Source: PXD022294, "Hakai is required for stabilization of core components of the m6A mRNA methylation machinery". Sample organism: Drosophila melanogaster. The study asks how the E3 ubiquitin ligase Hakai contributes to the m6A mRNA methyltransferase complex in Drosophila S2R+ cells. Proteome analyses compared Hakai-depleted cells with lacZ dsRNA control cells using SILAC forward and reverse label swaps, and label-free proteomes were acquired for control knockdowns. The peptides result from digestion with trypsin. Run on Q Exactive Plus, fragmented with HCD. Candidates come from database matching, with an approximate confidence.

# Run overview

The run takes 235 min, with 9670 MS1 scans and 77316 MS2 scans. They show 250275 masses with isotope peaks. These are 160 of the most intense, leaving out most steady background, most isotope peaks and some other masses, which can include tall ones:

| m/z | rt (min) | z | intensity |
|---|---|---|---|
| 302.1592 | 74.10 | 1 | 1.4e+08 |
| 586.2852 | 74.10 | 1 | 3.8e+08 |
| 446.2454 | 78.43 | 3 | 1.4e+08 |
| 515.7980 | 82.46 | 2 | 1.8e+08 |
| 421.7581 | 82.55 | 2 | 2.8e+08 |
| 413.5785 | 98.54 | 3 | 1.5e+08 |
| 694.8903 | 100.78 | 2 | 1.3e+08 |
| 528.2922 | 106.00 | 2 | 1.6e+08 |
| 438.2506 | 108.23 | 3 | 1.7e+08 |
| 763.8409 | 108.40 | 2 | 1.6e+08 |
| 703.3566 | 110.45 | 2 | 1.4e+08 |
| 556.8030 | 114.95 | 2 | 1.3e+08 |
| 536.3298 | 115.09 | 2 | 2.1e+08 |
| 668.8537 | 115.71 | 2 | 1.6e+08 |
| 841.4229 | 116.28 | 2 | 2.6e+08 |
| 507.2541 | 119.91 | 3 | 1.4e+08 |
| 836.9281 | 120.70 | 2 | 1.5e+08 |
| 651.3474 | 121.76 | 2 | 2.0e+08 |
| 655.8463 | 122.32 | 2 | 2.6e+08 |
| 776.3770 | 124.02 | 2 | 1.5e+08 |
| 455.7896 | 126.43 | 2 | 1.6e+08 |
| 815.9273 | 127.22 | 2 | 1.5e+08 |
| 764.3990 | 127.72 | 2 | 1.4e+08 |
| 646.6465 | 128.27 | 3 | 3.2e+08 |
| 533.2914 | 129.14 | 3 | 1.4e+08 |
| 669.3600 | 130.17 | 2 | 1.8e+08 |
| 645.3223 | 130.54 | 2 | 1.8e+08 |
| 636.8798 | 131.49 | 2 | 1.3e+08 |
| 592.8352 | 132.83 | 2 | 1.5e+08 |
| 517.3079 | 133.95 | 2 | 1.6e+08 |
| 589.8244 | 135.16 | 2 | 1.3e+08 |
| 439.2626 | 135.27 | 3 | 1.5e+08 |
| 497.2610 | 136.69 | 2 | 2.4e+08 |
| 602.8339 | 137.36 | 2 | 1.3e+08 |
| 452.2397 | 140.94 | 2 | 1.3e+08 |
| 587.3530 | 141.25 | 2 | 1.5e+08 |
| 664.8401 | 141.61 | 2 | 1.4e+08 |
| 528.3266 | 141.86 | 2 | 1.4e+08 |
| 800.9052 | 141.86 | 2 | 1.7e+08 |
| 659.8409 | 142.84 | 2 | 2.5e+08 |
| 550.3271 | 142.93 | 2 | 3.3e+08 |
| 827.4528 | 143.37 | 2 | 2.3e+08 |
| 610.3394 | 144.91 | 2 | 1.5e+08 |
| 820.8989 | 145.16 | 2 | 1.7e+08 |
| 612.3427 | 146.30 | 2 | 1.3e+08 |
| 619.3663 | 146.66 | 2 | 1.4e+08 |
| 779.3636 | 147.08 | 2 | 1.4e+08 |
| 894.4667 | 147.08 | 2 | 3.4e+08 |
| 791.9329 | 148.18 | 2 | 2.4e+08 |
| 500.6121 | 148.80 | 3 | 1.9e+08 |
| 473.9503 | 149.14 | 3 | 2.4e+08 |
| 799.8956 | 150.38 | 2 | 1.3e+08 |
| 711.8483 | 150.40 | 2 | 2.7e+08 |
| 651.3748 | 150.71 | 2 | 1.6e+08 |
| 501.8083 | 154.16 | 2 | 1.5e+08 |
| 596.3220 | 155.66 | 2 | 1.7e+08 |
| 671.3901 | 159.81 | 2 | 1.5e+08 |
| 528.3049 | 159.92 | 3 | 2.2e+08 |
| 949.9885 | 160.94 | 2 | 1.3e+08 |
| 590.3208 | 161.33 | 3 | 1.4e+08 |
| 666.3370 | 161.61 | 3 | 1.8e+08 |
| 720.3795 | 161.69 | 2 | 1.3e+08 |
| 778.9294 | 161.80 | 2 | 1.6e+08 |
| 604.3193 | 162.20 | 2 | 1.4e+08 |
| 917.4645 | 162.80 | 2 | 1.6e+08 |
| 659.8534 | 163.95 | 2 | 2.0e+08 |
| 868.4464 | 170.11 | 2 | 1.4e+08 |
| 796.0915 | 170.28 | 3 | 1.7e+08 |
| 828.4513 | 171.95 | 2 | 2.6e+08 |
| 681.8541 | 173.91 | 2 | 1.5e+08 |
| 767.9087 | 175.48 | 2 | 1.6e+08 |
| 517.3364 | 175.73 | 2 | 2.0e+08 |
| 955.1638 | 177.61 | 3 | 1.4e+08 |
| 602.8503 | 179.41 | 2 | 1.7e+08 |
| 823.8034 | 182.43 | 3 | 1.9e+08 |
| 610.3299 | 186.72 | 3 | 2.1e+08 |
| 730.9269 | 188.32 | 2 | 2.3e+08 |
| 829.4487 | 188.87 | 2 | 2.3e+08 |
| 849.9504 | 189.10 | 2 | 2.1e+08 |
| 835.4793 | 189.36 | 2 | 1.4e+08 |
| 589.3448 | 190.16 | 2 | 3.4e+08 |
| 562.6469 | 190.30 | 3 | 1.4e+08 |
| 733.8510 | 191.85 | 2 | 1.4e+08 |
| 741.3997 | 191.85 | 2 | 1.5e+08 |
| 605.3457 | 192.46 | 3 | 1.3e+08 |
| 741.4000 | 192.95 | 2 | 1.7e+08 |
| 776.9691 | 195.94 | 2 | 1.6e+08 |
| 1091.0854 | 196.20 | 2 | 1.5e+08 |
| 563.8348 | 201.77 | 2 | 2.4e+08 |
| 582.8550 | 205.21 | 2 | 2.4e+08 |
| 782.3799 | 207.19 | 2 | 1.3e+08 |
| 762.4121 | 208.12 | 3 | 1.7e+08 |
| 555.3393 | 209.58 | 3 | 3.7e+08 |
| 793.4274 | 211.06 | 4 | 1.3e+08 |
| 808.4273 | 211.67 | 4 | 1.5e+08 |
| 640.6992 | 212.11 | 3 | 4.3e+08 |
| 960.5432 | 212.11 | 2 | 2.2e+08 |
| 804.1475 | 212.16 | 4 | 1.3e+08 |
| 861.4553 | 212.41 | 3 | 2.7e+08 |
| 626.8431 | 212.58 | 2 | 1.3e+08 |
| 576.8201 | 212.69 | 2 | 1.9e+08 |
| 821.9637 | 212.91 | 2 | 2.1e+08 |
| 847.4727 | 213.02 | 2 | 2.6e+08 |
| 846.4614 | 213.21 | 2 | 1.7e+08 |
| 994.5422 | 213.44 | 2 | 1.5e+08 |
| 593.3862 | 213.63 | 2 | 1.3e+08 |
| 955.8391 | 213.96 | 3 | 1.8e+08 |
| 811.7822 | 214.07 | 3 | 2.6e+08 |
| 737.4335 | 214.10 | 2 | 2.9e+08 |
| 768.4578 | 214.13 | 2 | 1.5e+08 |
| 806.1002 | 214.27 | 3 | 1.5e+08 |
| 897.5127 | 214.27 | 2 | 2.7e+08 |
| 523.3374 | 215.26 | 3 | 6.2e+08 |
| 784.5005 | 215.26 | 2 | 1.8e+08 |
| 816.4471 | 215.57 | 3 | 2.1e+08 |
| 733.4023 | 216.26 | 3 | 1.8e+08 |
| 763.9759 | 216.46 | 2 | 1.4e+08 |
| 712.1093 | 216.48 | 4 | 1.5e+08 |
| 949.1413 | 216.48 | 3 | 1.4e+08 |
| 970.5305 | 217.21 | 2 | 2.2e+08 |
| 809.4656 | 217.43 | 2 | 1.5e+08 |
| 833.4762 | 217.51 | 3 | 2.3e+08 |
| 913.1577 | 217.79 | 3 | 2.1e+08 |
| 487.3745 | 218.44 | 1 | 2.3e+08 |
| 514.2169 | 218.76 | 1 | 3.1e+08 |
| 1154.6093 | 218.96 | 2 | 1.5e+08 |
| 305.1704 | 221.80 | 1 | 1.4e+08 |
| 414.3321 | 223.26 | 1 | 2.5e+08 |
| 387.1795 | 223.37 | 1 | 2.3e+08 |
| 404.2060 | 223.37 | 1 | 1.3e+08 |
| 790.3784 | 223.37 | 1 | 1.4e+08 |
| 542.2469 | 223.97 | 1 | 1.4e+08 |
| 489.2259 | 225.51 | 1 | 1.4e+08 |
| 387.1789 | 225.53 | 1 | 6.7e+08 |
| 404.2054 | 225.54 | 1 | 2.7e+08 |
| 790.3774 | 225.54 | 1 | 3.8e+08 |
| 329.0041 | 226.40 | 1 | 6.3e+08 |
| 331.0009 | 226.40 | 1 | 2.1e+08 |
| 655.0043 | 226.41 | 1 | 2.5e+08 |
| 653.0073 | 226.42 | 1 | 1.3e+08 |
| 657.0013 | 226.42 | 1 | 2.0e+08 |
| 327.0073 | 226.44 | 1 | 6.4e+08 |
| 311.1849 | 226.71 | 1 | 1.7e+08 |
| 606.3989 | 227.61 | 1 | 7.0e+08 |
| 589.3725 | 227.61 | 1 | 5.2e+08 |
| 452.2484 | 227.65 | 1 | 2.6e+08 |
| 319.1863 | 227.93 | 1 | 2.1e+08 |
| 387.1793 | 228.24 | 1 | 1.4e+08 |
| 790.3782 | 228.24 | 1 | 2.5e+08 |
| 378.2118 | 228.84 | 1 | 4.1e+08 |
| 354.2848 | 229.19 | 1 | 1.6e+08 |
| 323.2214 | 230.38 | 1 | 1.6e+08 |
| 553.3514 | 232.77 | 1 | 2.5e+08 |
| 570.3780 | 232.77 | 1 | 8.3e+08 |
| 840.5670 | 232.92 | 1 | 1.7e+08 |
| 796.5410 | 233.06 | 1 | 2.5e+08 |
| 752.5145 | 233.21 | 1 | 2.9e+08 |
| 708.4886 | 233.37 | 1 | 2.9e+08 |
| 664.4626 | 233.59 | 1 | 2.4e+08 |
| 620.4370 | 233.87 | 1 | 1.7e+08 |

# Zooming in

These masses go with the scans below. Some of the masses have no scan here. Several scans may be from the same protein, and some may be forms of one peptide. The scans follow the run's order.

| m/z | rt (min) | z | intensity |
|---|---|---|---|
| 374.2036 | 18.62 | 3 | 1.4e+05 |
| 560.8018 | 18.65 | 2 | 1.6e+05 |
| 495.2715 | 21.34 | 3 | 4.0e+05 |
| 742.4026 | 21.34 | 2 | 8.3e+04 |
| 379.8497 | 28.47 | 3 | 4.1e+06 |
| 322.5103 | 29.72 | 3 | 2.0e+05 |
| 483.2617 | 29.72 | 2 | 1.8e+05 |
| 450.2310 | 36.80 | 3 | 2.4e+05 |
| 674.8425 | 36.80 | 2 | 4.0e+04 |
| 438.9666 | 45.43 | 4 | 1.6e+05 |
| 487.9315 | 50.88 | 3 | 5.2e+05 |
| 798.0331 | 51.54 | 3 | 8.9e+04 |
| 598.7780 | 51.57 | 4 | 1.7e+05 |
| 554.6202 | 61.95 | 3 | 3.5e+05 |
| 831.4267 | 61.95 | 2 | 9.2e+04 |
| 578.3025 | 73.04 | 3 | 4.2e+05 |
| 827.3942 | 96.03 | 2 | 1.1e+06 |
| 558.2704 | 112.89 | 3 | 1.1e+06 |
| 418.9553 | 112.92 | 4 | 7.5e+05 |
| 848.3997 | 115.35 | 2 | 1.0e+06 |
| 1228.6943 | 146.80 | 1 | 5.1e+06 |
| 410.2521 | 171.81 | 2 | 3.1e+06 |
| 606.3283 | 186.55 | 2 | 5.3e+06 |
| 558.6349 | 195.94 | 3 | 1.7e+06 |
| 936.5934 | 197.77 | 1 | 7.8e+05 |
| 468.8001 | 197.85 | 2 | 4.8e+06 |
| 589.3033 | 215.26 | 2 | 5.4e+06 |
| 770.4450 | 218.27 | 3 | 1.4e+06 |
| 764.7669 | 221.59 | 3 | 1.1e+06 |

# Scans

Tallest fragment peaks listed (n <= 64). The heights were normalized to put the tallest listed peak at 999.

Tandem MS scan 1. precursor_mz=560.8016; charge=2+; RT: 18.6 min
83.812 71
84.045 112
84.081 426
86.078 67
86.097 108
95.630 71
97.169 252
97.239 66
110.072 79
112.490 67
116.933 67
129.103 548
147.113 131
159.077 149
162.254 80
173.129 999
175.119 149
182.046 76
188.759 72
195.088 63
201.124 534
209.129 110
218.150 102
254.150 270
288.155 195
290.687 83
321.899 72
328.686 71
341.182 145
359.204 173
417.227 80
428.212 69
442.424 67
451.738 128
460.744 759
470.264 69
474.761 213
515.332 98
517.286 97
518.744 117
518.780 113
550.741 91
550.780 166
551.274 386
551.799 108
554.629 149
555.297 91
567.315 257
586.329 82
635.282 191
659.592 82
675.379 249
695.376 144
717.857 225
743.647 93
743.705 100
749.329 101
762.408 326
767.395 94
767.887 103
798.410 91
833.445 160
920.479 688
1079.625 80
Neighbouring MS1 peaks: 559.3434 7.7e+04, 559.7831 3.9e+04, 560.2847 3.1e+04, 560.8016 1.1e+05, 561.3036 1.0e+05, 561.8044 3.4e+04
Best match: SISASSTKPSR
Confidence: secure
Protein: MAP/microtubule affinity-regulating kinase 3 (par-1, A1ZBL9)
Ion assignments:
83.812 71 unassigned
84.045 112 unassigned
84.081 426 K-17 immonium
86.078 67 unassigned
86.097 108 L/I immonium
95.630 71 unassigned
97.169 252 unassigned
97.239 66 unassigned
110.072 79 unassigned
112.490 67 unassigned
116.933 67 unassigned
129.103 548 unassigned
147.113 131 unassigned
159.077 149 SA internal
162.254 80 unassigned
173.129 999 a2
175.119 149 y1
182.046 76 unassigned
188.759 72 unassigned
195.088 63 unassigned
201.124 534 b2
209.129 110 unassigned
218.150 102 unassigned
254.150 270 unassigned
288.155 195 b3
290.687 83 unassigned
321.899 72 unassigned
328.686 71 unassigned
341.182 145 b4-18
359.204 173 y3
417.227 80 y8^2
428.212 69 b5-18
442.424 67 unassigned
451.738 128 y9-18^2
460.744 759 y9^2
470.264 69 unassigned
474.761 213 unassigned
515.332 98 unassigned
517.286 97 y10^2
518.744 117 unassigned
518.780 113 unassigned
550.741 91 unassigned
550.780 166 unassigned
551.274 386 unassigned
551.799 108 p-18^2
554.629 149 unassigned
555.297 91 unassigned
567.315 257 unassigned
586.329 82 unassigned
635.282 191 unassigned
659.592 82 unassigned
675.379 249 y6
695.376 144 unassigned
717.857 225 unassigned
743.647 93 unassigned
743.705 100 unassigned
749.329 101 unassigned
762.408 326 unassigned
767.395 94 unassigned
767.887 103 unassigned
798.410 91 unassigned
833.445 160 y8
920.479 688 y9
1079.625 80 unassigned

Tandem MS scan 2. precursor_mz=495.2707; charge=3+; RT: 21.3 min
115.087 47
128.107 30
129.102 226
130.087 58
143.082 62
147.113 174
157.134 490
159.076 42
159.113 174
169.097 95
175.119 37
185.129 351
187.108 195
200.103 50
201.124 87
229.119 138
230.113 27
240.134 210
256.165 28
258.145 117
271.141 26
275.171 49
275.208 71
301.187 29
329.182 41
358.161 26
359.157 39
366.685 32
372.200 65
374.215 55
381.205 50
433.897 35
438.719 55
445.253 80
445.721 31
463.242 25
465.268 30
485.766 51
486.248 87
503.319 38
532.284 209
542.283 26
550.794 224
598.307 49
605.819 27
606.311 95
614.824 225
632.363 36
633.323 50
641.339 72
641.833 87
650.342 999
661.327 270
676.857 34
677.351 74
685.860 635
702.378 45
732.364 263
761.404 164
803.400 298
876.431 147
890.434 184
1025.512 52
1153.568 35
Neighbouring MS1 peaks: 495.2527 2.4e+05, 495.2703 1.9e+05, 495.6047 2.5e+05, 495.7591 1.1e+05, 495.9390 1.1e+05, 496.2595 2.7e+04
Best match: LAAQNQRPASATQK
Confidence: secure
Protein: MAP/microtubule affinity-regulating kinase 3 (par-1, A1ZBL9)
Ion assignments:
115.087 47 AA-28 internal
128.107 30 unassigned
129.102 226 y1-18
130.087 58 y1-17
143.082 62 AA internal
147.113 174 y1
157.134 490 a2
159.076 42 AS internal
159.113 174 unassigned
169.097 95 PA internal
175.119 37 unassigned
185.129 351 b2
187.108 195 unassigned
200.103 50 AQ internal
201.124 87 unassigned
229.119 138 unassigned
230.113 27 TQ internal
240.134 210 unassigned
256.165 28 b3
258.145 117 y2-17
271.141 26 AAQ internal
275.171 49 y2
275.208 71 unassigned
301.187 29 unassigned
329.182 41 unassigned
358.161 26 unassigned
359.157 39 unassigned
366.685 32 unassigned
372.200 65 unassigned
374.215 55 unassigned
381.205 50 unassigned
433.897 35 y12^3
438.719 55 unassigned
445.253 80 unassigned
445.721 31 unassigned
463.242 25 unassigned
465.268 30 unassigned
485.766 51 unassigned
486.248 87 unassigned
503.319 38 unassigned
532.284 209 unassigned
542.283 26 y10-17^2
550.794 224 y10^2
598.307 49 unassigned
605.819 27 y11-18^2
606.311 95 y11-17^2
614.824 225 y11^2
632.363 36 unassigned
633.323 50 unassigned
641.339 72 y12-18^2
641.833 87 y12-17^2
650.342 999 y12^2
661.327 270 unassigned
676.857 34 y13-18^2
677.351 74 y13-17^2
685.860 635 y13^2
702.378 45 y7
732.364 263 unassigned
761.404 164 unassigned
803.400 298 unassigned
876.431 147 unassigned
890.434 184 unassigned
1025.512 52 unassigned
1153.568 35 unassigned
Likely interfering peptide: VSAAESAAQR, charge 2, m/z 495.26; its peaks: y1 175.119, b2 187.108, b4 329.182, y3 374.215, y4 445.253, y5 532.284, y6 661.327, y7 732.364, y8 803.400, y9 890.434

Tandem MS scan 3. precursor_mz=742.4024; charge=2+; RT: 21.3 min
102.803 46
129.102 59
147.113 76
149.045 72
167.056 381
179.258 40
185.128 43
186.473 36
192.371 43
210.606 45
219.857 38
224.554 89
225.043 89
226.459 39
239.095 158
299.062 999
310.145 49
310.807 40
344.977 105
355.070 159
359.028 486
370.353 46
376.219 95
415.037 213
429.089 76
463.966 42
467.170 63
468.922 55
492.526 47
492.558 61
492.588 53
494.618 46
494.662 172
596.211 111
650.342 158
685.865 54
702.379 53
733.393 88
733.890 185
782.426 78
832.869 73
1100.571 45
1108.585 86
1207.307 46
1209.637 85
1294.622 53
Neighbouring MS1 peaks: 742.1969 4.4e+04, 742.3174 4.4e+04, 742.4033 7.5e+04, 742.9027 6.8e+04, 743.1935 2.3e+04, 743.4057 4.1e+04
The same neutral mass as scan 2, at another charge and at about the same time. The peaks in common include scan 2's b2, y1, y7, y12^2 and y13^2.
Best match: LAAQNQRPASATQK
Confidence: secure
Protein: MAP/microtubule affinity-regulating kinase 3 (par-1, A1ZBL9)
Ion assignments:
102.803 46 unassigned
129.102 59 y1-18
147.113 76 y1
149.045 72 unassigned
167.056 381 unassigned
179.258 40 unassigned
185.128 43 b2
186.473 36 unassigned
192.371 43 unassigned
210.606 45 unassigned
219.857 38 unassigned
224.554 89 unassigned
225.043 89 unassigned
226.459 39 unassigned
239.095 158 unassigned
299.062 999 unassigned
310.145 49 unassigned
310.807 40 unassigned
344.977 105 unassigned
355.070 159 unassigned
359.028 486 unassigned
370.353 46 unassigned
376.219 95 y3
415.037 213 unassigned
429.089 76 unassigned
463.966 42 unassigned
467.170 63 unassigned
468.922 55 unassigned
492.526 47 unassigned
492.558 61 unassigned
492.588 53 unassigned
494.618 46 unassigned
494.662 172 unassigned
596.211 111 unassigned
650.342 158 y12^2
685.865 54 y13^2
702.379 53 y7
733.393 88 p-18^2
733.890 185 p-17^2
782.426 78 b7
832.869 73 unassigned
1100.571 45 y10
1108.585 86 b11
1207.307 46 unassigned
1209.637 85 b12
1294.622 53 unassigned

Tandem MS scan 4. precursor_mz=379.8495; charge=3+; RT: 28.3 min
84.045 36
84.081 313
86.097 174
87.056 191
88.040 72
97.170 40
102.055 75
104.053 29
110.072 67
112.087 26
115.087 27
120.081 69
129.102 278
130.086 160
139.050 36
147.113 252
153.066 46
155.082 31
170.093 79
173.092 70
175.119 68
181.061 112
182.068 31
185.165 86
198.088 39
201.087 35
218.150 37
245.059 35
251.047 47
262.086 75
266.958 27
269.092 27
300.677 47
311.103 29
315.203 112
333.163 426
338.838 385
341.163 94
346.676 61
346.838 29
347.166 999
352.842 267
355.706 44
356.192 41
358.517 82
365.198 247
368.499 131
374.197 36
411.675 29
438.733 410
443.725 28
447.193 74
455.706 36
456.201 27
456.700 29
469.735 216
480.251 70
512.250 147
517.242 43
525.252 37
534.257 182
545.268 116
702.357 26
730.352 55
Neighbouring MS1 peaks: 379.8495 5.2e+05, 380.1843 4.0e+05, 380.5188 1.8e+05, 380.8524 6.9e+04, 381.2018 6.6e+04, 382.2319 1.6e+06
Best match: no reliable match

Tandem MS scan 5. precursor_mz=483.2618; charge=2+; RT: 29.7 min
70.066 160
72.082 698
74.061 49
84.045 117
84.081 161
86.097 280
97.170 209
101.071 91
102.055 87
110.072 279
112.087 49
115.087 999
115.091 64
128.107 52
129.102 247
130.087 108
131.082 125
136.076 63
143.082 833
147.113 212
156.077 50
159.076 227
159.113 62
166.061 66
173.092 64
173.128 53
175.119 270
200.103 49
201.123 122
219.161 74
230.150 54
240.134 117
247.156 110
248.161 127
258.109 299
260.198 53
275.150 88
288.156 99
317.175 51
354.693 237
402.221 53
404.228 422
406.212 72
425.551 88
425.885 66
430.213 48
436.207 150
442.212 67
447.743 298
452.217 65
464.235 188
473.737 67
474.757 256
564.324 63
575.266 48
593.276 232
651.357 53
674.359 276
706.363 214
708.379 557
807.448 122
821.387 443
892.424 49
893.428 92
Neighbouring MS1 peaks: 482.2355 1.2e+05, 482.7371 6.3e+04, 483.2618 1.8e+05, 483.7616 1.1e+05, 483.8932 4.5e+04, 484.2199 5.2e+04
Best match: ASVGSNFKR
Confidence: secure
Protein: MAP/microtubule affinity-regulating kinase 3 (par-1, A1ZBL9)
Ion assignments:
70.066 160 unassigned
72.082 698 V immonium
74.061 49 unassigned
84.045 117 unassigned
84.081 161 K-17 immonium
86.097 280 unassigned
97.170 209 unassigned
101.071 91 unassigned
102.055 87 unassigned
110.072 279 unassigned
112.087 49 R-17 immonium
115.087 999 unassigned
115.091 64 unassigned
128.107 52 unassigned
129.102 247 unassigned
130.087 108 unassigned
131.082 125 a2
136.076 63 unassigned
143.082 833 unassigned
147.113 212 unassigned
156.077 50 unassigned
159.076 227 b2
159.113 62 unassigned
166.061 66 unassigned
173.092 64 unassigned
173.128 53 unassigned
175.119 270 y1
200.103 49 unassigned
201.123 122 unassigned
219.161 74 unassigned
230.150 54 a3
240.134 117 b3-18
247.156 110 unassigned
248.161 127 unassigned
258.109 299 unassigned
260.198 53 unassigned
275.150 88 unassigned
288.156 99 unassigned
317.175 51 y5-18^2
354.693 237 y6^2
402.221 53 unassigned
404.228 422 y7^2
406.212 72 unassigned
425.551 88 unassigned
425.885 66 unassigned
430.213 48 unassigned
436.207 150 unassigned
442.212 67 unassigned
447.743 298 y8^2
452.217 65 unassigned
464.235 188 unassigned
473.737 67 unassigned
474.757 256 unassigned
564.324 63 y4
575.266 48 unassigned
593.276 232 unassigned
651.357 53 y5
674.359 276 unassigned
706.363 214 unassigned
708.379 557 y6
807.448 122 y7
821.387 443 unassigned
892.424 49 unassigned
893.428 92 unassigned
Likely interfering peptide: AADLESETK, charge 2, m/z 482.24; its peaks: b2 143.082, y1 147.113, y2 248.161, b3 258.109, y4 464.235, y5 593.276, y6 706.363, y7 821.387, y8 892.424

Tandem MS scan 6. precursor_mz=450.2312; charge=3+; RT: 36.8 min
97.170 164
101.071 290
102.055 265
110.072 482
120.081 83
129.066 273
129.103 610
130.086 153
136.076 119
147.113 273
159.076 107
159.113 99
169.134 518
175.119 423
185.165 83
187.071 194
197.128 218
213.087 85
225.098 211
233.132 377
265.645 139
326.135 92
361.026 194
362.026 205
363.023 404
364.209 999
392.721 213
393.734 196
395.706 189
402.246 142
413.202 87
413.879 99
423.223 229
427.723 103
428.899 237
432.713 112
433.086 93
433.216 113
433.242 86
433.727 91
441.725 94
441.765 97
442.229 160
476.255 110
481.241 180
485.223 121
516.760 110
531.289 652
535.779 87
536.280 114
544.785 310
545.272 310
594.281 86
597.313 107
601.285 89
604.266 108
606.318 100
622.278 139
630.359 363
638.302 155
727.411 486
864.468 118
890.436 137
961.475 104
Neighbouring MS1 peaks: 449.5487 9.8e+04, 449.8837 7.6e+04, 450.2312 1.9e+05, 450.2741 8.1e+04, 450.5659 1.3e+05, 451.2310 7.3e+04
Best match: M[Oxidation]IHSHPVENLR
Confidence: secure
Protein: Rough deal (rod, Q9V9W7)
Ion assignments:
97.170 164 unassigned
101.071 290 unassigned
102.055 265 E immonium
110.072 482 H immonium
120.081 83 unassigned
129.066 273 unassigned
129.103 610 unassigned
130.086 153 unassigned
136.076 119 unassigned
147.113 273 unassigned
159.076 107 unassigned
159.113 99 unassigned
169.134 518 unassigned
175.119 423 y1
185.165 83 unassigned
187.071 194 unassigned
197.128 218 b2-64
213.087 85 unassigned
225.098 211 unassigned
233.132 377 a2
265.645 139 unassigned
326.135 92 unassigned
361.026 194 unassigned
362.026 205 unassigned
363.023 404 unassigned
364.209 999 y6^2
392.721 213 unassigned
393.734 196 unassigned
395.706 189 unassigned
402.246 142 y3
413.202 87 unassigned
413.879 99 unassigned
423.223 229 unassigned
427.723 103 unassigned
428.899 237 p-64^3
432.713 112 unassigned
433.086 93 unassigned
433.216 113 unassigned
433.242 86 unassigned
433.727 91 unassigned
441.725 94 unassigned
441.765 97 unassigned
442.229 160 unassigned
476.255 110 y8^2
481.241 180 unassigned
485.223 121 b4
516.760 110 unassigned
531.289 652 y4
535.779 87 y9-18^2
536.280 114 y9-18^2+i
544.785 310 y9^2
545.272 310 unassigned
594.281 86 a5
597.313 107 unassigned
601.285 89 unassigned
604.266 108 b5-18
606.318 100 unassigned
622.278 139 b5
630.359 363 y5
638.302 155 unassigned
727.411 486 y6
864.468 118 y7
890.436 137 unassigned
961.475 104 unassigned

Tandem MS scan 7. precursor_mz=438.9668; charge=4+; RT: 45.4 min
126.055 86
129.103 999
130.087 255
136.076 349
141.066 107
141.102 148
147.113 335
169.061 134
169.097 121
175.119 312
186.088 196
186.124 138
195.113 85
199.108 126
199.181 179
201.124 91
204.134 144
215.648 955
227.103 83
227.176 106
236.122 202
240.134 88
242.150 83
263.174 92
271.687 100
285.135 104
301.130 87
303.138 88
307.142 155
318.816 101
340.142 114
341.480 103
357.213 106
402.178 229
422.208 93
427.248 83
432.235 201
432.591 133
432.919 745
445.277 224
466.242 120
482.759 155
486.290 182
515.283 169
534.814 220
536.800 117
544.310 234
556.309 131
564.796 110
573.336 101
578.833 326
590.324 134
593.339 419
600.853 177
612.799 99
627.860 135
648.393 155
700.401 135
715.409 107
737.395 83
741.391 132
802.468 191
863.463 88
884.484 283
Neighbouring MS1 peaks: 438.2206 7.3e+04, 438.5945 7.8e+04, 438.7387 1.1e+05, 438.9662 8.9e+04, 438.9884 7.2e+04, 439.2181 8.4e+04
Best match: no reliable match

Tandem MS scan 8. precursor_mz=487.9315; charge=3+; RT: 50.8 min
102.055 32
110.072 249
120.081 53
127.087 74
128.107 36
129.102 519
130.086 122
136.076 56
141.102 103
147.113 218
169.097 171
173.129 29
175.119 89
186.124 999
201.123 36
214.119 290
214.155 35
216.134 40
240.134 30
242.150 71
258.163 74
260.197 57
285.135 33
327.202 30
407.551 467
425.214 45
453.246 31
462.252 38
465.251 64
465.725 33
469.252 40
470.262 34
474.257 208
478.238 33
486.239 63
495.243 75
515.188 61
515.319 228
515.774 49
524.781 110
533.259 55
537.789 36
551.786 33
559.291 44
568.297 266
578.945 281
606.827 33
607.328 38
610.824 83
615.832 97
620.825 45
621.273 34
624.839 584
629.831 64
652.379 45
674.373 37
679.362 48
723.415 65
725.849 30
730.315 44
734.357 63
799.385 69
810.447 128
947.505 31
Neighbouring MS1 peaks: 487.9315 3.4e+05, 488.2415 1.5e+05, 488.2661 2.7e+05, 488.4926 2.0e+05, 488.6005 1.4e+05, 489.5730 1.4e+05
Best match: NVLSTHSAHPSAIK
Confidence: secure
Protein: MAP/microtubule affinity-regulating kinase 3 (par-1, A1ZBL9)
Ion assignments:
102.055 32 unassigned
110.072 249 H immonium
120.081 53 unassigned
127.087 74 unassigned
128.107 36 unassigned
129.102 519 y1-18
130.086 122 y1-17
136.076 56 unassigned
141.102 103 unassigned
147.113 218 y1
169.097 171 unassigned
173.129 29 unassigned
175.119 89 unassigned
186.124 999 a2
201.123 36 y4-17^2
214.119 290 b2
214.155 35 unassigned
216.134 40 unassigned
240.134 30 unassigned
242.150 71 unassigned
258.163 74 y5^2
260.197 57 y2
285.135 33 unassigned
327.202 30 b3
407.551 467 unassigned
425.214 45 unassigned
453.246 31 unassigned
462.252 38 unassigned
465.251 64 y9-18^2
465.725 33 b9-17^2
469.252 40 unassigned
470.262 34 unassigned
474.257 208 y9^2
478.238 33 unassigned
486.239 63 unassigned
495.243 75 unassigned
515.188 61 unassigned
515.319 228 y5
515.774 49 y10-18^2
524.781 110 y10^2
533.259 55 unassigned
537.789 36 unassigned
551.786 33 unassigned
559.291 44 y11-18^2
568.297 266 y11^2
578.945 281 unassigned
606.827 33 unassigned
607.328 38 unassigned
610.824 83 unassigned
615.832 97 y12-18^2
620.825 45 unassigned
621.273 34 unassigned
624.839 584 y12^2
629.831 64 unassigned
652.379 45 y6
674.373 37 y13^2
679.362 48 unassigned
723.415 65 y7
725.849 30 unassigned
730.315 44 unassigned
734.357 63 unassigned
799.385 69 unassigned
810.447 128 y8
947.505 31 y9

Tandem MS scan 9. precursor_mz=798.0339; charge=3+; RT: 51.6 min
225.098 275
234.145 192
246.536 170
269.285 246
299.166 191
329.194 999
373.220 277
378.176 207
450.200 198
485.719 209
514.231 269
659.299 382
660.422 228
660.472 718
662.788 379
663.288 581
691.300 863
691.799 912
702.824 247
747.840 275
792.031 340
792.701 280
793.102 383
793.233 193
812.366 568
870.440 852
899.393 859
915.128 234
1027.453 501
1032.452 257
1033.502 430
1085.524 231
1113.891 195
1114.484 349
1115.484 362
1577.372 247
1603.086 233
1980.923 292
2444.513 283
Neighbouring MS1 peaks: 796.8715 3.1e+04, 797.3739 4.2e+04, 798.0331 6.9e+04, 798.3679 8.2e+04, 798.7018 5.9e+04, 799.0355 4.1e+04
Best match: ARNNTALEYSGTSGASGDSSHPGR
Confidence: probable
Protein: MAP/microtubule affinity-regulating kinase 3 (par-1, A1ZBL9)
Ion assignments:
225.098 275 SH internal
234.145 192 unassigned
246.536 170 unassigned
269.285 246 unassigned
299.166 191 unassigned
329.194 999 y3
373.220 277 unassigned
378.176 207 y7^2
450.200 198 y9^2
485.719 209 y10^2
514.231 269 y11^2
659.299 382 unassigned
660.422 228 unassigned
660.472 718 unassigned
662.788 379 unassigned
663.288 581 unassigned
691.300 863 unassigned
691.799 912 unassigned
702.824 247 b14-18^2
747.840 275 unassigned
792.031 340 p-18^3
792.701 280 unassigned
793.102 383 unassigned
793.233 193 unassigned
812.366 568 y8
870.440 852 b8
899.393 859 y9
915.128 234 unassigned
1027.453 501 y11
1032.452 257 b21^2
1033.502 430 b9
1085.524 231 unassigned
1113.891 195 unassigned
1114.484 349 y12
1115.484 362 y12+i
1577.372 247 unassigned
1603.086 233 unassigned
1980.923 292 unassigned
2444.513 283 unassigned

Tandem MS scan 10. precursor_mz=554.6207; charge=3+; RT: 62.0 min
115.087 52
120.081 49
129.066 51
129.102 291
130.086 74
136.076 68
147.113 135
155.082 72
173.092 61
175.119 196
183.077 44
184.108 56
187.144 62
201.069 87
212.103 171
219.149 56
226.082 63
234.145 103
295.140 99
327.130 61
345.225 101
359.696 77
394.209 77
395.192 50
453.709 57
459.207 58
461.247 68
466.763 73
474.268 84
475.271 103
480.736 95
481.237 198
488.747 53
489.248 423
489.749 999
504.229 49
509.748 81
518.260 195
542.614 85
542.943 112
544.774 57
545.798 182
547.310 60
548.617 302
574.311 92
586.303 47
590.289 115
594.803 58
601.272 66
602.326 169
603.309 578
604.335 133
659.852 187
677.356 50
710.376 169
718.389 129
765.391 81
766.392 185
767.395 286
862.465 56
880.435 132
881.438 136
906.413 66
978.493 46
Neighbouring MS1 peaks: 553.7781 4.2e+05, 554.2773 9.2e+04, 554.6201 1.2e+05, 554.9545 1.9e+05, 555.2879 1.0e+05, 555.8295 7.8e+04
Best match: QNTIDSATIKENTAR
Confidence: secure
Protein: MAP/microtubule affinity-regulating kinase 3 (par-1, A1ZBL9)
Ion assignments:
115.087 52 unassigned
120.081 49 unassigned
129.066 51 unassigned
129.102 291 unassigned
130.086 74 unassigned
136.076 68 unassigned
147.113 135 unassigned
155.082 72 unassigned
173.092 61 unassigned
175.119 196 y1
183.077 44 unassigned
184.108 56 unassigned
187.144 62 unassigned
201.069 87 unassigned
212.103 171 unassigned
219.149 56 unassigned
226.082 63 b2-17
234.145 103 unassigned
295.140 99 unassigned
327.130 61 b3-17
345.225 101 unassigned
359.696 77 y6^2
394.209 77 unassigned
395.192 50 unassigned
453.709 57 unassigned
459.207 58 unassigned
461.247 68 y4
466.763 73 y8^2
474.268 84 unassigned
475.271 103 unassigned
480.736 95 unassigned
481.237 198 unassigned
488.747 53 unassigned
489.248 423 unassigned
489.749 999 unassigned
504.229 49 unassigned
509.748 81 unassigned
518.260 195 unassigned
542.614 85 unassigned
542.943 112 unassigned
544.774 57 unassigned
545.798 182 y10^2
547.310 60 unassigned
548.617 302 p-18^3
574.311 92 unassigned
586.303 47 unassigned
590.289 115 y5
594.803 58 unassigned
601.272 66 unassigned
602.326 169 unassigned
603.309 578 y11^2
604.335 133 unassigned
659.852 187 y12^2
677.356 50 unassigned
710.376 169 y13^2
718.389 129 y6
765.391 81 unassigned
766.392 185 unassigned
767.395 286 y14^2
862.465 56 unassigned
880.435 132 unassigned
881.438 136 unassigned
906.413 66 unassigned
978.493 46 unassigned

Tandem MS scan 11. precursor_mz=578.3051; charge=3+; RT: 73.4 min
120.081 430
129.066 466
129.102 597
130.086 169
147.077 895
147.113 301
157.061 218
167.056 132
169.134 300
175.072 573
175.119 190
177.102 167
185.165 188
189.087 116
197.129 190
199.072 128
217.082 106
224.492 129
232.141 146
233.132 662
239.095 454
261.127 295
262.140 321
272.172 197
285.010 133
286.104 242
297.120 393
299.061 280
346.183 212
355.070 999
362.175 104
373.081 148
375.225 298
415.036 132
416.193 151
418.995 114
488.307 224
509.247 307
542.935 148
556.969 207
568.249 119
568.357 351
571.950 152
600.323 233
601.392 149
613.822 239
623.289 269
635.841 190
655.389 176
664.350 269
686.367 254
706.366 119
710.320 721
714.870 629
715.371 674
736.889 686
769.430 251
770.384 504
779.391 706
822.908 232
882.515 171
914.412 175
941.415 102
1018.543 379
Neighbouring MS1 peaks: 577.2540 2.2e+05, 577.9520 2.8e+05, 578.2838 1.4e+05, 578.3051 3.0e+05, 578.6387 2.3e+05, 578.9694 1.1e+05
Best match: M[Oxidation]LTTADTTLNSPAKPR
Confidence: probable
Protein: MAP/microtubule affinity-regulating kinase 3 (par-1, A1ZBL9)
Ion assignments:
120.081 430 unassigned
129.066 466 unassigned
129.102 597 unassigned
130.086 169 unassigned
147.077 895 unassigned
147.113 301 unassigned
157.061 218 unassigned
167.056 132 unassigned
169.134 300 unassigned
175.072 573 unassigned
175.119 190 y1
177.102 167 unassigned
185.165 188 unassigned
189.087 116 unassigned
197.129 190 b2-64
199.072 128 unassigned
217.082 106 unassigned
224.492 129 unassigned
232.141 146 unassigned
233.132 662 a2
239.095 454 unassigned
261.127 295 b2
262.140 321 unassigned
272.172 197 y2
285.010 133 unassigned
286.104 242 unassigned
297.120 393 unassigned
299.061 280 unassigned
346.183 212 unassigned
355.070 999 unassigned
362.175 104 b3
373.081 148 unassigned
375.225 298 unassigned
415.036 132 unassigned
416.193 151 unassigned
418.995 114 unassigned
488.307 224 unassigned
509.247 307 unassigned
542.935 148 unassigned
556.969 207 p-64^3
568.249 119 unassigned
568.357 351 y5
571.950 152 unassigned
600.323 233 y11^2
601.392 149 unassigned
613.822 239 unassigned
623.289 269 unassigned
635.841 190 y12^2
655.389 176 y6
664.350 269 unassigned
686.367 254 y13^2
706.366 119 unassigned
710.320 721 unassigned
714.870 629 unassigned
715.371 674 unassigned
736.889 686 y14^2
769.430 251 y7
770.384 504 unassigned
779.391 706 unassigned
822.908 232 unassigned
882.515 171 y8
914.412 175 unassigned
941.415 102 unassigned
1018.543 379 unassigned
Likely interfering peptide: SSETTAHSNSEILLDK, charge 3, m/z 577.95; its peaks: y1 147.113, b2 175.072, y2 262.140, y3 375.225, y4 488.307, y5 601.392, y9 1018.543

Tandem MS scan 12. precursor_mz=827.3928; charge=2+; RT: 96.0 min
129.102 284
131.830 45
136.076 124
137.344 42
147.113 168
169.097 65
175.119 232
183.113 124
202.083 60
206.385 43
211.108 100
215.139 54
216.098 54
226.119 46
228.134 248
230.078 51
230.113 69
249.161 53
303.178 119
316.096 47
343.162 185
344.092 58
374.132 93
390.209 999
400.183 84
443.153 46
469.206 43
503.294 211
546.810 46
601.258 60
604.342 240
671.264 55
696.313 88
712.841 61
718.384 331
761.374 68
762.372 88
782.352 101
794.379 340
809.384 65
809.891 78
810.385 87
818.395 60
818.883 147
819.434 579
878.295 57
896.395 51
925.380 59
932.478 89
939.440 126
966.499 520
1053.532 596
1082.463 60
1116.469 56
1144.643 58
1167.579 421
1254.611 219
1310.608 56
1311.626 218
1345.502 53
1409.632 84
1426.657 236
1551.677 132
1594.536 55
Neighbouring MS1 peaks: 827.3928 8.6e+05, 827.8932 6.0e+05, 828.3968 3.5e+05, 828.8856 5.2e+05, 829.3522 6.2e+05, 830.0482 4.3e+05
Best match: LNDGSNSFTNTISQR
Confidence: secure
Protein: Rough deal (rod, Q9V9W7)
Ion assignments:
129.102 284 unassigned
131.830 45 unassigned
136.076 124 unassigned
137.344 42 unassigned
147.113 168 unassigned
169.097 65 unassigned
175.119 232 y1
183.113 124 unassigned
202.083 60 SN internal
206.385 43 unassigned
211.108 100 b2-17
215.139 54 TI internal
216.098 54 TN internal
226.119 46 unassigned
228.134 248 b2
230.078 51 ND internal
230.113 69 unassigned
249.161 53 unassigned
303.178 119 y2
316.096 47 unassigned
343.162 185 b3
344.092 58 unassigned
374.132 93 NDGS internal
390.209 999 y3
400.183 84 b4
443.153 46 unassigned
469.206 43 b5-18
503.294 211 y4
546.810 46 unassigned
601.258 60 b6
604.342 240 y5
671.264 55 b7-17
696.313 88 unassigned
712.841 61 unassigned
718.384 331 y6
761.374 68 unassigned
762.372 88 unassigned
782.352 101 unassigned
794.379 340 unassigned
809.384 65 unassigned
809.891 78 unassigned
810.385 87 unassigned
818.395 60 p-18^2
818.883 147 p-17^2
819.434 579 y7
878.295 57 unassigned
896.395 51 unassigned
925.380 59 unassigned
932.478 89 unassigned
939.440 126 unassigned
966.499 520 y8
1053.532 596 y9
1082.463 60 unassigned
1116.469 56 unassigned
1144.643 58 unassigned
1167.579 421 y10
1254.611 219 y11
1310.608 56 unassigned
1311.626 218 y12
1345.502 53 unassigned
1409.632 84 y13-17
1426.657 236 y13
1551.677 132 unassigned
1594.536 55 unassigned

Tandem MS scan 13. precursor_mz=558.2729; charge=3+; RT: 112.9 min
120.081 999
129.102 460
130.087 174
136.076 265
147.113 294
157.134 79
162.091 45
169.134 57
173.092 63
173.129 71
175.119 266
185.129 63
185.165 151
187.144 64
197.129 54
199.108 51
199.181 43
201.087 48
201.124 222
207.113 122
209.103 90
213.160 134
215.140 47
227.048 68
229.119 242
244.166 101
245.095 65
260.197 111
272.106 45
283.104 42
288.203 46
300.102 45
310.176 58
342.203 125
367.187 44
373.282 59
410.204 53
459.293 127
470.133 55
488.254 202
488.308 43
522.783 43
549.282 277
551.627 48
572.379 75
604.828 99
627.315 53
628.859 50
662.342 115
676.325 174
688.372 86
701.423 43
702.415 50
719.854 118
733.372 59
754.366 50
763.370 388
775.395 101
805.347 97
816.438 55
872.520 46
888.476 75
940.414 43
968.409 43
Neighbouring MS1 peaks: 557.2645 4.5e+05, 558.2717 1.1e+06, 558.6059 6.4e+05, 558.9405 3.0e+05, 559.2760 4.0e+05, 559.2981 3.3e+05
Best match: FSDDHC[Nethylmaleimide]NKIDILK
Confidence: secure
Protein: Rough deal (rod, Q9V9W7)
Ion assignments:
120.081 999 F immonium
129.102 460 y1-18
130.087 174 y1-17
136.076 265 unassigned
147.113 294 y1
157.134 79 unassigned
162.091 45 unassigned
169.134 57 unassigned
173.092 63 unassigned
173.129 71 unassigned
175.119 266 unassigned
185.129 63 unassigned
185.165 151 unassigned
187.144 64 y3^2
197.129 54 unassigned
199.108 51 unassigned
199.181 43 unassigned
201.087 48 unassigned
201.124 222 unassigned
207.113 122 a2
209.103 90 unassigned
213.160 134 unassigned
215.140 47 unassigned
227.048 68 unassigned
229.119 242 unassigned
244.166 101 unassigned
245.095 65 unassigned
260.197 111 y2
272.106 45 unassigned
283.104 42 unassigned
288.203 46 unassigned
300.102 45 unassigned
310.176 58 unassigned
342.203 125 unassigned
367.187 44 unassigned
373.282 59 y3
410.204 53 unassigned
459.293 127 unassigned
470.133 55 unassigned
488.254 202 unassigned
488.308 43 y4
522.783 43 unassigned
549.282 277 unassigned
551.627 48 unassigned
572.379 75 unassigned
604.828 99 y9^2
627.315 53 unassigned
628.859 50 unassigned
662.342 115 y10^2
676.325 174 unassigned
688.372 86 unassigned
701.423 43 unassigned
702.415 50 unassigned
719.854 118 y11^2
733.372 59 unassigned
754.366 50 y12-18^2
763.370 388 y12^2
775.395 101 unassigned
805.347 97 unassigned
816.438 55 unassigned
872.520 46 unassigned
888.476 75 unassigned
940.414 43 unassigned
968.409 43 unassigned
Likely interfering peptide: DILVTDVADR, charge 2, m/z 558.80; its peaks: y1 175.119, b2 229.119, b3 342.203, y6 676.325, y7 775.395, y8 888.476

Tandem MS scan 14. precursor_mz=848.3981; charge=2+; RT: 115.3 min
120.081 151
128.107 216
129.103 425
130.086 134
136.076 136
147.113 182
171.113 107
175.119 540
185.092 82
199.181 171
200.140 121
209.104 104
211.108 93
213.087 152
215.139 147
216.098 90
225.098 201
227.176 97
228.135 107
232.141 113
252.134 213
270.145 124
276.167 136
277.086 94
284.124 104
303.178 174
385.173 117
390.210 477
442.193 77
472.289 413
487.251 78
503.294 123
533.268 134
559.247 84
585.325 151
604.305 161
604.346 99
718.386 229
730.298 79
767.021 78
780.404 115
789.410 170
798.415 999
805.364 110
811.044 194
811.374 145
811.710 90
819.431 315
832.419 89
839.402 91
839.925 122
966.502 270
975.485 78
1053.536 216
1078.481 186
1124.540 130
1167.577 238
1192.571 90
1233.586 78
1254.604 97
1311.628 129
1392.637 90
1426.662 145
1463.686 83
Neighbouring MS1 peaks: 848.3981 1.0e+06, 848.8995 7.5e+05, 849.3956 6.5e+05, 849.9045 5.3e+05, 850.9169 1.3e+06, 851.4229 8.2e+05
Compared with scan 12, the neutral mass is about 42.01 Da heavier. Shared peaks include that scan's y6, y7, y8, y9, y10, y11, y12 and y13. Moved by the same mass: scan 12's b2 to 270.145, b3 to 385.173, b4 to 442.193.
Best match: [Acetyl]-LNDGSNSFTNTISQR
Confidence: probable
Protein: Rough deal (rod, Q9V9W7)
Ion assignments:
120.081 151 F immonium
128.107 216 a1
129.103 425 unassigned
130.086 134 unassigned
136.076 136 unassigned
147.113 182 unassigned
171.113 107 unassigned
175.119 540 y1
185.092 82 unassigned
199.181 171 unassigned
200.140 121 unassigned
209.104 104 unassigned
211.108 93 unassigned
213.087 152 unassigned
215.139 147 unassigned
216.098 90 unassigned
225.098 201 unassigned
227.176 97 unassigned
228.135 107 unassigned
232.141 113 unassigned
252.134 213 b2-18
270.145 124 b2
276.167 136 unassigned
277.086 94 unassigned
284.124 104 unassigned
303.178 174 y2
385.173 117 b3
390.210 477 y3
442.193 77 b4
472.289 413 unassigned
487.251 78 unassigned
503.294 123 y4
533.268 134 unassigned
559.247 84 unassigned
585.325 151 unassigned
604.305 161 unassigned
604.346 99 y5
718.386 229 y6
730.298 79 b7
767.021 78 unassigned
780.404 115 unassigned
789.410 170 unassigned
798.415 999 unassigned
805.364 110 unassigned
811.044 194 unassigned
811.374 145 unassigned
811.710 90 unassigned
819.431 315 y7
832.419 89 unassigned
839.402 91 p-18^2
839.925 122 unassigned
966.502 270 y8
975.485 78 unassigned
1053.536 216 y9
1078.481 186 unassigned
1124.540 130 unassigned
1167.577 238 y10
1192.571 90 unassigned
1233.586 78 unassigned
1254.604 97 y11
1311.628 129 y12
1392.637 90 unassigned
1426.662 145 y13
1463.686 83 unassigned

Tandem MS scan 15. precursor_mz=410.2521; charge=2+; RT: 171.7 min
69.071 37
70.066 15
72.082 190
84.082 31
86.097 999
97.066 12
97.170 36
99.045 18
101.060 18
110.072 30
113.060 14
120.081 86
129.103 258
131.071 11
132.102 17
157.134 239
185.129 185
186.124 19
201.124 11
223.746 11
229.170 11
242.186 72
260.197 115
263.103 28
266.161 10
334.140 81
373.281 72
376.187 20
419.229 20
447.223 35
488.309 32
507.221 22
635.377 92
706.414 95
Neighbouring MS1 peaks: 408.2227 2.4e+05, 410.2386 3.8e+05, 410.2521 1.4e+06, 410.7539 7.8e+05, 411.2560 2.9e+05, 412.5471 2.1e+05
Best match: IAFDLKL
Confidence: secure
Protein: MAP/microtubule affinity-regulating kinase 3 (par-1, A1ZBL9)
Ion assignments:
69.071 37 unassigned
70.066 15 unassigned
72.082 190 unassigned
84.082 31 K-17 immonium
86.097 999 L/I immonium
97.066 12 unassigned
97.170 36 unassigned
99.045 18 unassigned
101.060 18 unassigned
110.072 30 unassigned
113.060 14 unassigned
120.081 86 F immonium
129.103 258 unassigned
131.071 11 unassigned
132.102 17 y1
157.134 239 a2
185.129 185 b2
186.124 19 unassigned
201.124 11 unassigned
223.746 11 unassigned
229.170 11 unassigned
242.186 72 y2-18
260.197 115 y2
263.103 28 FD internal
266.161 10 unassigned
334.140 81 AFD internal
373.281 72 y3
376.187 20 FDL internal
419.229 20 a4
447.223 35 b4
488.309 32 y4
507.221 22 unassigned
635.377 92 y5
706.414 95 y6

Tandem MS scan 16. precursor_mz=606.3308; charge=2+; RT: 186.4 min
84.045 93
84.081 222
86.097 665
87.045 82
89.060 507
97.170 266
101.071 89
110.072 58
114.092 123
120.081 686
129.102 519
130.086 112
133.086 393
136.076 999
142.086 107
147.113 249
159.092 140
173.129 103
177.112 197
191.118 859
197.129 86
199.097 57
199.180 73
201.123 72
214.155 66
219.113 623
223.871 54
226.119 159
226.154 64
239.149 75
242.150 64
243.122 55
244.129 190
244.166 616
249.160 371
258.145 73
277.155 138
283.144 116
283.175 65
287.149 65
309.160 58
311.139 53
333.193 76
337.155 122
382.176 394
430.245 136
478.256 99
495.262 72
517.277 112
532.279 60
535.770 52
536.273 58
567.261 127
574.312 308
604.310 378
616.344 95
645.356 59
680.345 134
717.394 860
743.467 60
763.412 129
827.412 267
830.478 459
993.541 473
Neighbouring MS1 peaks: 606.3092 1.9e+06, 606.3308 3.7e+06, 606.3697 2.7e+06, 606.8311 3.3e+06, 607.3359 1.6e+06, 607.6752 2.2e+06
Best match: AFYILSSWPK
Confidence: probable
Protein: Rough deal (rod, Q9V9W7)
Ion assignments:
84.045 93 unassigned
84.081 222 K-17 immonium
86.097 665 L/I immonium
87.045 82 unassigned
89.060 507 unassigned
97.170 266 unassigned
101.071 89 unassigned
110.072 58 unassigned
114.092 123 unassigned
120.081 686 F immonium
129.102 519 y1-18
130.086 112 y1-17
133.086 393 unassigned
136.076 999 Y immonium
142.086 107 unassigned
147.113 249 y1
159.092 140 W immonium
173.129 103 LS-28 internal
177.112 197 unassigned
191.118 859 a2
197.129 86 unassigned
199.097 57 unassigned
199.180 73 unassigned
201.123 72 LS internal
214.155 66 unassigned
219.113 623 b2
223.871 54 unassigned
226.119 159 unassigned
226.154 64 y2-18
239.149 75 unassigned
242.150 64 unassigned
243.122 55 unassigned
244.129 190 unassigned
244.166 616 y2
249.160 371 YI-28 internal
258.145 73 unassigned
277.155 138 YI internal
283.144 116 FY-28 internal
283.175 65 unassigned
287.149 65 unassigned
309.160 58 unassigned
311.139 53 FY internal
333.193 76 unassigned
337.155 122 unassigned
382.176 394 b3
430.245 136 y3
478.256 99 unassigned
495.262 72 b4
517.277 112 y4
532.279 60 unassigned
535.770 52 unassigned
536.273 58 unassigned
567.261 127 unassigned
574.312 308 unassigned
604.310 378 y5
616.344 95 unassigned
645.356 59 unassigned
680.345 134 unassigned
717.394 860 y6
743.467 60 unassigned
763.412 129 unassigned
827.412 267 unassigned
830.478 459 y7
993.541 473 y8

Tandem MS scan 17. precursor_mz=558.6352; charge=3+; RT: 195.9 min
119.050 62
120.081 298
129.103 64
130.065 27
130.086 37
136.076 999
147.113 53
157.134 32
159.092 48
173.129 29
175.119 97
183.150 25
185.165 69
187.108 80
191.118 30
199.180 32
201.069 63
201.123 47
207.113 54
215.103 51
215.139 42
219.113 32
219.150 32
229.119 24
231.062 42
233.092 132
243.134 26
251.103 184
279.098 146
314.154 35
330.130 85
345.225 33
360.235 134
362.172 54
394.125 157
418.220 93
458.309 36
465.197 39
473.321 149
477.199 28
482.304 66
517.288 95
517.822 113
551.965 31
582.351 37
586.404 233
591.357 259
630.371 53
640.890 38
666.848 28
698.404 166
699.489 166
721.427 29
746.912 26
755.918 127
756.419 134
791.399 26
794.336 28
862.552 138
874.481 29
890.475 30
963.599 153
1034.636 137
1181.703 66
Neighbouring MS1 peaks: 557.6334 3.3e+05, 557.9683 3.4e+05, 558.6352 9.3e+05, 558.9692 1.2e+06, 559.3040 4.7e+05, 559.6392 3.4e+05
Best match: YDDVFATYLLLGRK
Confidence: secure
Protein: MAP/microtubule affinity-regulating kinase 3 (par-1, A1ZBL9)
Ion assignments:
119.050 62 unassigned
120.081 298 F immonium
129.103 64 y1-18
130.065 27 unassigned
130.086 37 y1-17
136.076 999 Y immonium
147.113 53 y1
157.134 32 unassigned
159.092 48 unassigned
173.129 29 unassigned
175.119 97 unassigned
183.150 25 unassigned
185.165 69 unassigned
187.108 80 DV-28 internal
191.118 30 FA-28 internal
199.180 32 unassigned
201.069 63 unassigned
201.123 47 unassigned
207.113 54 unassigned
215.103 51 DV internal
215.139 42 unassigned
219.113 32 FA internal
219.150 32 unassigned
229.119 24 unassigned
231.062 42 DD internal
233.092 132 unassigned
243.134 26 unassigned
251.103 184 a2
279.098 146 b2
314.154 35 unassigned
330.130 85 DDV internal
345.225 33 unassigned
360.235 134 y3
362.172 54 DVF internal
394.125 157 b3
418.220 93 unassigned
458.309 36 unassigned
465.197 39 unassigned
473.321 149 y4
477.199 28 DDVF internal
482.304 66 y8^2
517.288 95 unassigned
517.822 113 y9^2
551.965 31 unassigned
582.351 37 y10-18^2
586.404 233 y5
591.357 259 y10^2
630.371 53 unassigned
640.890 38 y11^2
666.848 28 unassigned
698.404 166 y12^2
699.489 166 y6
721.427 29 unassigned
746.912 26 y13-18^2
755.918 127 y13^2
756.419 134 y13^2+i
791.399 26 unassigned
794.336 28 b7-18
862.552 138 y7
874.481 29 unassigned
890.475 30 unassigned
963.599 153 y8
1034.636 137 y9
1181.703 66 y10

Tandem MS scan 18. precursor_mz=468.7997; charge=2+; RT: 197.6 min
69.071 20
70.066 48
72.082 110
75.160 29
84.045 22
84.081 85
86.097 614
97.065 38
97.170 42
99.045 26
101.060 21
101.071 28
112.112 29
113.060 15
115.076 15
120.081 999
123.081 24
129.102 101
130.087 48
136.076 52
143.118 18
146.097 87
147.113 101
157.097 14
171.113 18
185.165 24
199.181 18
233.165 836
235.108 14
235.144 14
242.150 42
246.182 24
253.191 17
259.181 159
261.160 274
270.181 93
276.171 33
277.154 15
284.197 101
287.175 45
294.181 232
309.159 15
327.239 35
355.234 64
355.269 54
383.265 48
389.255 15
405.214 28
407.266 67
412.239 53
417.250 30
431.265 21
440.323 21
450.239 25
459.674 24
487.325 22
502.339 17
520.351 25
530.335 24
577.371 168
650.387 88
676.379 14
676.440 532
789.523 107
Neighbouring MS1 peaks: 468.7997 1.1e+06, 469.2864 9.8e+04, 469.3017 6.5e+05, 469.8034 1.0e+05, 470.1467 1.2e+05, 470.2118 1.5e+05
Best match: FLVGLIFK
Confidence: secure
Protein: Rough deal (rod, Q9V9W7)
Ion assignments:
69.071 20 unassigned
70.066 48 unassigned
72.082 110 V immonium
75.160 29 unassigned
84.045 22 unassigned
84.081 85 K-17 immonium
86.097 614 L/I immonium
97.065 38 unassigned
97.170 42 unassigned
99.045 26 unassigned
101.060 21 unassigned
101.071 28 unassigned
112.112 29 unassigned
113.060 15 unassigned
115.076 15 unassigned
120.081 999 F immonium
123.081 24 unassigned
129.102 101 y1-18
130.087 48 y1-17
136.076 52 unassigned
143.118 18 GL-28 internal
146.097 87 unassigned
147.113 101 y1
157.097 14 VG internal
171.113 18 GL internal
185.165 24 unassigned
199.181 18 unassigned
233.165 836 a2
235.108 14 unassigned
235.144 14 unassigned
242.150 42 unassigned
246.182 24 unassigned
253.191 17 unassigned
259.181 159 unassigned
261.160 274 b2
270.181 93 LVG internal
276.171 33 y2-18
277.154 15 y2-17
284.197 101 GLI internal
287.175 45 unassigned
294.181 232 y2
309.159 15 unassigned
327.239 35 unassigned
355.234 64 unassigned
355.269 54 unassigned
383.265 48 LVGL internal
389.255 15 y3-18
405.214 28 unassigned
407.266 67 y3
412.239 53 unassigned
417.250 30 b4
431.265 21 GLIF internal
440.323 21 unassigned
450.239 25 unassigned
459.674 24 unassigned
487.325 22 unassigned
502.339 17 y4-18
520.351 25 y4
530.335 24 b5
577.371 168 y5
650.387 88 unassigned
676.379 14 unassigned
676.440 532 y6
789.523 107 y7

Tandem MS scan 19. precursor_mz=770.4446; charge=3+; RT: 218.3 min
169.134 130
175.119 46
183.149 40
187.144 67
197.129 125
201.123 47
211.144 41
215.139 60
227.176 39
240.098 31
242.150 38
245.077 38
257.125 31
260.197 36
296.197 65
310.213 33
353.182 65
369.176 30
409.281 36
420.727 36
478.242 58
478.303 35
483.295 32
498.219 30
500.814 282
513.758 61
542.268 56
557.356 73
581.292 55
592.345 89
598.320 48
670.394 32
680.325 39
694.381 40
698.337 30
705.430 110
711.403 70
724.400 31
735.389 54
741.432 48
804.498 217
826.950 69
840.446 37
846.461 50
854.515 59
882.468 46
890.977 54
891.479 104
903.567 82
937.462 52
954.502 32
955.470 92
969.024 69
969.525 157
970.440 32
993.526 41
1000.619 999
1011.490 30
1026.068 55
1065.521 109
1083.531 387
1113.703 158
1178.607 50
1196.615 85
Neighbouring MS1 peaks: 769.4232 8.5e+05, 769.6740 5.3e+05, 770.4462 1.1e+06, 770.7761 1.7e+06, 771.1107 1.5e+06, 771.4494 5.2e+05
Best match: QQILDLEDAGILPVVLNFALK
Confidence: secure
Protein: Rough deal (rod, Q9V9W7)
Ion assignments:
169.134 130 PV-28 internal
175.119 46 unassigned
183.149 40 LP-28 internal
187.144 67 unassigned
197.129 125 PV internal
201.123 47 unassigned
211.144 41 LP internal
215.139 60 unassigned
227.176 39 IL internal
240.098 31 b2-17
242.150 38 QI internal
245.077 38 ED internal
257.125 31 b2
260.197 36 y2
296.197 65 PVV internal
310.213 33 LPV internal
353.182 65 b3-17
369.176 30 unassigned
409.281 36 LPVV internal
420.727 36 unassigned
478.242 58 unassigned
478.303 35 y4
483.295 32 b4
498.219 30 unassigned
500.814 282 y9^2
513.758 61 unassigned
542.268 56 unassigned
557.356 73 y10^2
581.292 55 b5-17
592.345 89 y5
598.320 48 b5
670.394 32 PVVLNF internal
680.325 39 unassigned
694.381 40 b6-17
698.337 30 unassigned
705.430 110 y6
711.403 70 b6
724.400 31 unassigned
735.389 54 unassigned
741.432 48 unassigned
804.498 217 y7
826.950 69 unassigned
840.446 37 b7
846.461 50 unassigned
854.515 59 unassigned
882.468 46 unassigned
890.977 54 unassigned
891.479 104 unassigned
903.567 82 y8
937.462 52 b8-18
954.502 32 unassigned
955.470 92 b8
969.024 69 unassigned
969.525 157 unassigned
970.440 32 unassigned
993.526 41 unassigned
1000.619 999 y9
1011.490 30 unassigned
1026.068 55 unassigned
1065.521 109 b10-18
1083.531 387 b10
1113.703 158 y10
1178.607 50 b11-18
1196.615 85 b11

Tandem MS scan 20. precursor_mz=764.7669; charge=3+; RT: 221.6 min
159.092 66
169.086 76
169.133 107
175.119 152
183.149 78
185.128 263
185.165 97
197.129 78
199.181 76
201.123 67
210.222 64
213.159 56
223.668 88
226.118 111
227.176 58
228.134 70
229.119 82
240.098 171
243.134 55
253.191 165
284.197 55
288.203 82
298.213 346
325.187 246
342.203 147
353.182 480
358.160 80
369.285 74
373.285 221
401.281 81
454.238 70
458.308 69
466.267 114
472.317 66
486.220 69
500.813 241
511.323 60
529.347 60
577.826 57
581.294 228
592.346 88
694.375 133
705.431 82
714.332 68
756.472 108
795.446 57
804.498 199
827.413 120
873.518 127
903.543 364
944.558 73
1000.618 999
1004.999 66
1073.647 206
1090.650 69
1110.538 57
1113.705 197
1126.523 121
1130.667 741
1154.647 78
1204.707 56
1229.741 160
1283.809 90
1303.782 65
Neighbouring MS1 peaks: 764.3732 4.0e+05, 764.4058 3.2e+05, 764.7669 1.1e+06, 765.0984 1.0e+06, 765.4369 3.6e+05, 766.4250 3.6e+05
Compared with scan 19, this peptide measures about 17.03 Da lighter. Recurring here: that scan's y5, y6, y7, y9, y9^2 and y10. Shifted by that mass: that scan's b2 to 240.098, b4 to 466.267, b5 to 581.294, b6 to 694.375.
Best match: [Gln->pyro-Glu]-QQILDLEDAGILPVVLNFALK
Confidence: secure
Protein: Rough deal (rod, Q9V9W7)
Ion assignments:
159.092 66 unassigned
169.086 76 unassigned
169.133 107 unassigned
175.119 152 unassigned
183.149 78 unassigned
185.128 263 unassigned
185.165 97 unassigned
197.129 78 unassigned
199.181 76 unassigned
201.123 67 unassigned
210.222 64 unassigned
213.159 56 unassigned
223.668 88 unassigned
226.118 111 unassigned
227.176 58 unassigned
228.134 70 unassigned
229.119 82 unassigned
240.098 171 b2
243.134 55 unassigned
253.191 165 unassigned
284.197 55 GIL internal
288.203 82 unassigned
298.213 346 unassigned
325.187 246 a3
342.203 147 ILD internal
353.182 480 b3
358.160 80 DLE internal
369.285 74 unassigned
373.285 221 unassigned
401.281 81 unassigned
454.238 70 unassigned
458.308 69 unassigned
466.267 114 b4
472.317 66 unassigned
486.220 69 unassigned
500.813 241 y9^2
511.323 60 unassigned
529.347 60 unassigned
577.826 57 unassigned
581.294 228 b5
592.346 88 y5
694.375 133 b6
705.431 82 y6
714.332 68 unassigned
756.472 108 unassigned
795.446 57 unassigned
804.498 199 y7
827.413 120 unassigned
873.518 127 unassigned
903.543 364 unassigned
944.558 73 unassigned
1000.618 999 y9
1004.999 66 unassigned
1073.647 206 unassigned
1090.650 69 unassigned
1110.538 57 unassigned
1113.705 197 y10
1126.523 121 unassigned
1130.667 741 unassigned
1154.647 78 unassigned
1204.707 56 unassigned
1229.741 160 unassigned
1283.809 90 y12
1303.782 65 unassigned

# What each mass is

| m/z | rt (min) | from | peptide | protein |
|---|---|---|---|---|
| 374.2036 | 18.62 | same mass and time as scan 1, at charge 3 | SISASSTKPSR | par-1 |
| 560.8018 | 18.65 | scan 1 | SISASSTKPSR | par-1 |
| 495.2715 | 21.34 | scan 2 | LAAQNQRPASATQK | par-1 |
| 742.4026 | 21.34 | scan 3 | LAAQNQRPASATQK | par-1 |
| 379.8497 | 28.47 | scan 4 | unknown | - |
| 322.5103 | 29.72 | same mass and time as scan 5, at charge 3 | ASVGSNFKR | par-1 |
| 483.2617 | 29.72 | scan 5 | ASVGSNFKR | par-1 |
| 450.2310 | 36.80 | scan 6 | M[Oxidation]IHSHPVENLR | rod |
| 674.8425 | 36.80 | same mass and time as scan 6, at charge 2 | M[Oxidation]IHSHPVENLR | rod |
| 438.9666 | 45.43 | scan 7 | unknown | - |
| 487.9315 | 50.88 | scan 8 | NVLSTHSAHPSAIK | par-1 |
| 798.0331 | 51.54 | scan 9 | ARNNTALEYSGTSGASGDSSHPGR | par-1 |
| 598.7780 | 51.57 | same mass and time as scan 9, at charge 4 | ARNNTALEYSGTSGASGDSSHPGR | par-1 |
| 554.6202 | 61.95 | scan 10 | QNTIDSATIKENTAR | par-1 |
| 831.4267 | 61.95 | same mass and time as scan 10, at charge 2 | QNTIDSATIKENTAR | par-1 |
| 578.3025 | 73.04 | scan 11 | M[Oxidation]LTTADTTLNSPAKPR | par-1 |
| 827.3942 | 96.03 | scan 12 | LNDGSNSFTNTISQR | rod |
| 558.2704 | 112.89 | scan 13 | FSDDHC[Nethylmaleimide]NKIDILK | rod |
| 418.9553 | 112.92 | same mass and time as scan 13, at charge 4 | FSDDHC[Nethylmaleimide]NKIDILK | rod |
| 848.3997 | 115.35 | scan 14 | [Acetyl]-LNDGSNSFTNTISQR | rod |
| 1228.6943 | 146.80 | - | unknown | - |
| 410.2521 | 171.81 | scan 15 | IAFDLKL | par-1 |
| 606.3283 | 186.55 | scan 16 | AFYILSSWPK | rod |
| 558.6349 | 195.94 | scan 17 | YDDVFATYLLLGRK | par-1 |
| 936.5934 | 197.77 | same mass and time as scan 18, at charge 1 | FLVGLIFK | rod |
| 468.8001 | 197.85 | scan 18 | FLVGLIFK | rod |
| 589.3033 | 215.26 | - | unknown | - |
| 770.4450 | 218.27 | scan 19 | QQILDLEDAGILPVVLNFALK | rod |
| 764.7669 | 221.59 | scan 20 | [Gln->pyro-Glu]-QQILDLEDAGILPVVLNFALK | rod |

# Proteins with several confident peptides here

- Scans 1, 2, 3, 5, 8, 9, 10, 11, 15 and 17: 9 peptides of MAP/microtubule affinity-regulating kinase 3 (par-1, A1ZBL9). These scans cover residues 208-221, 551-564, 609-619, 660-713, 793-816 and 932-938 of its 1170 residues.
- Scans 6, 12, 13, 14, 16, 18, 19 and 20: 6 peptides of Rough deal (rod, Q9V9W7). These scans cover residues 1818-1827, 1833-1840, 1859-1873, 1896-1908 and 2054-2085 of its 2089 residues.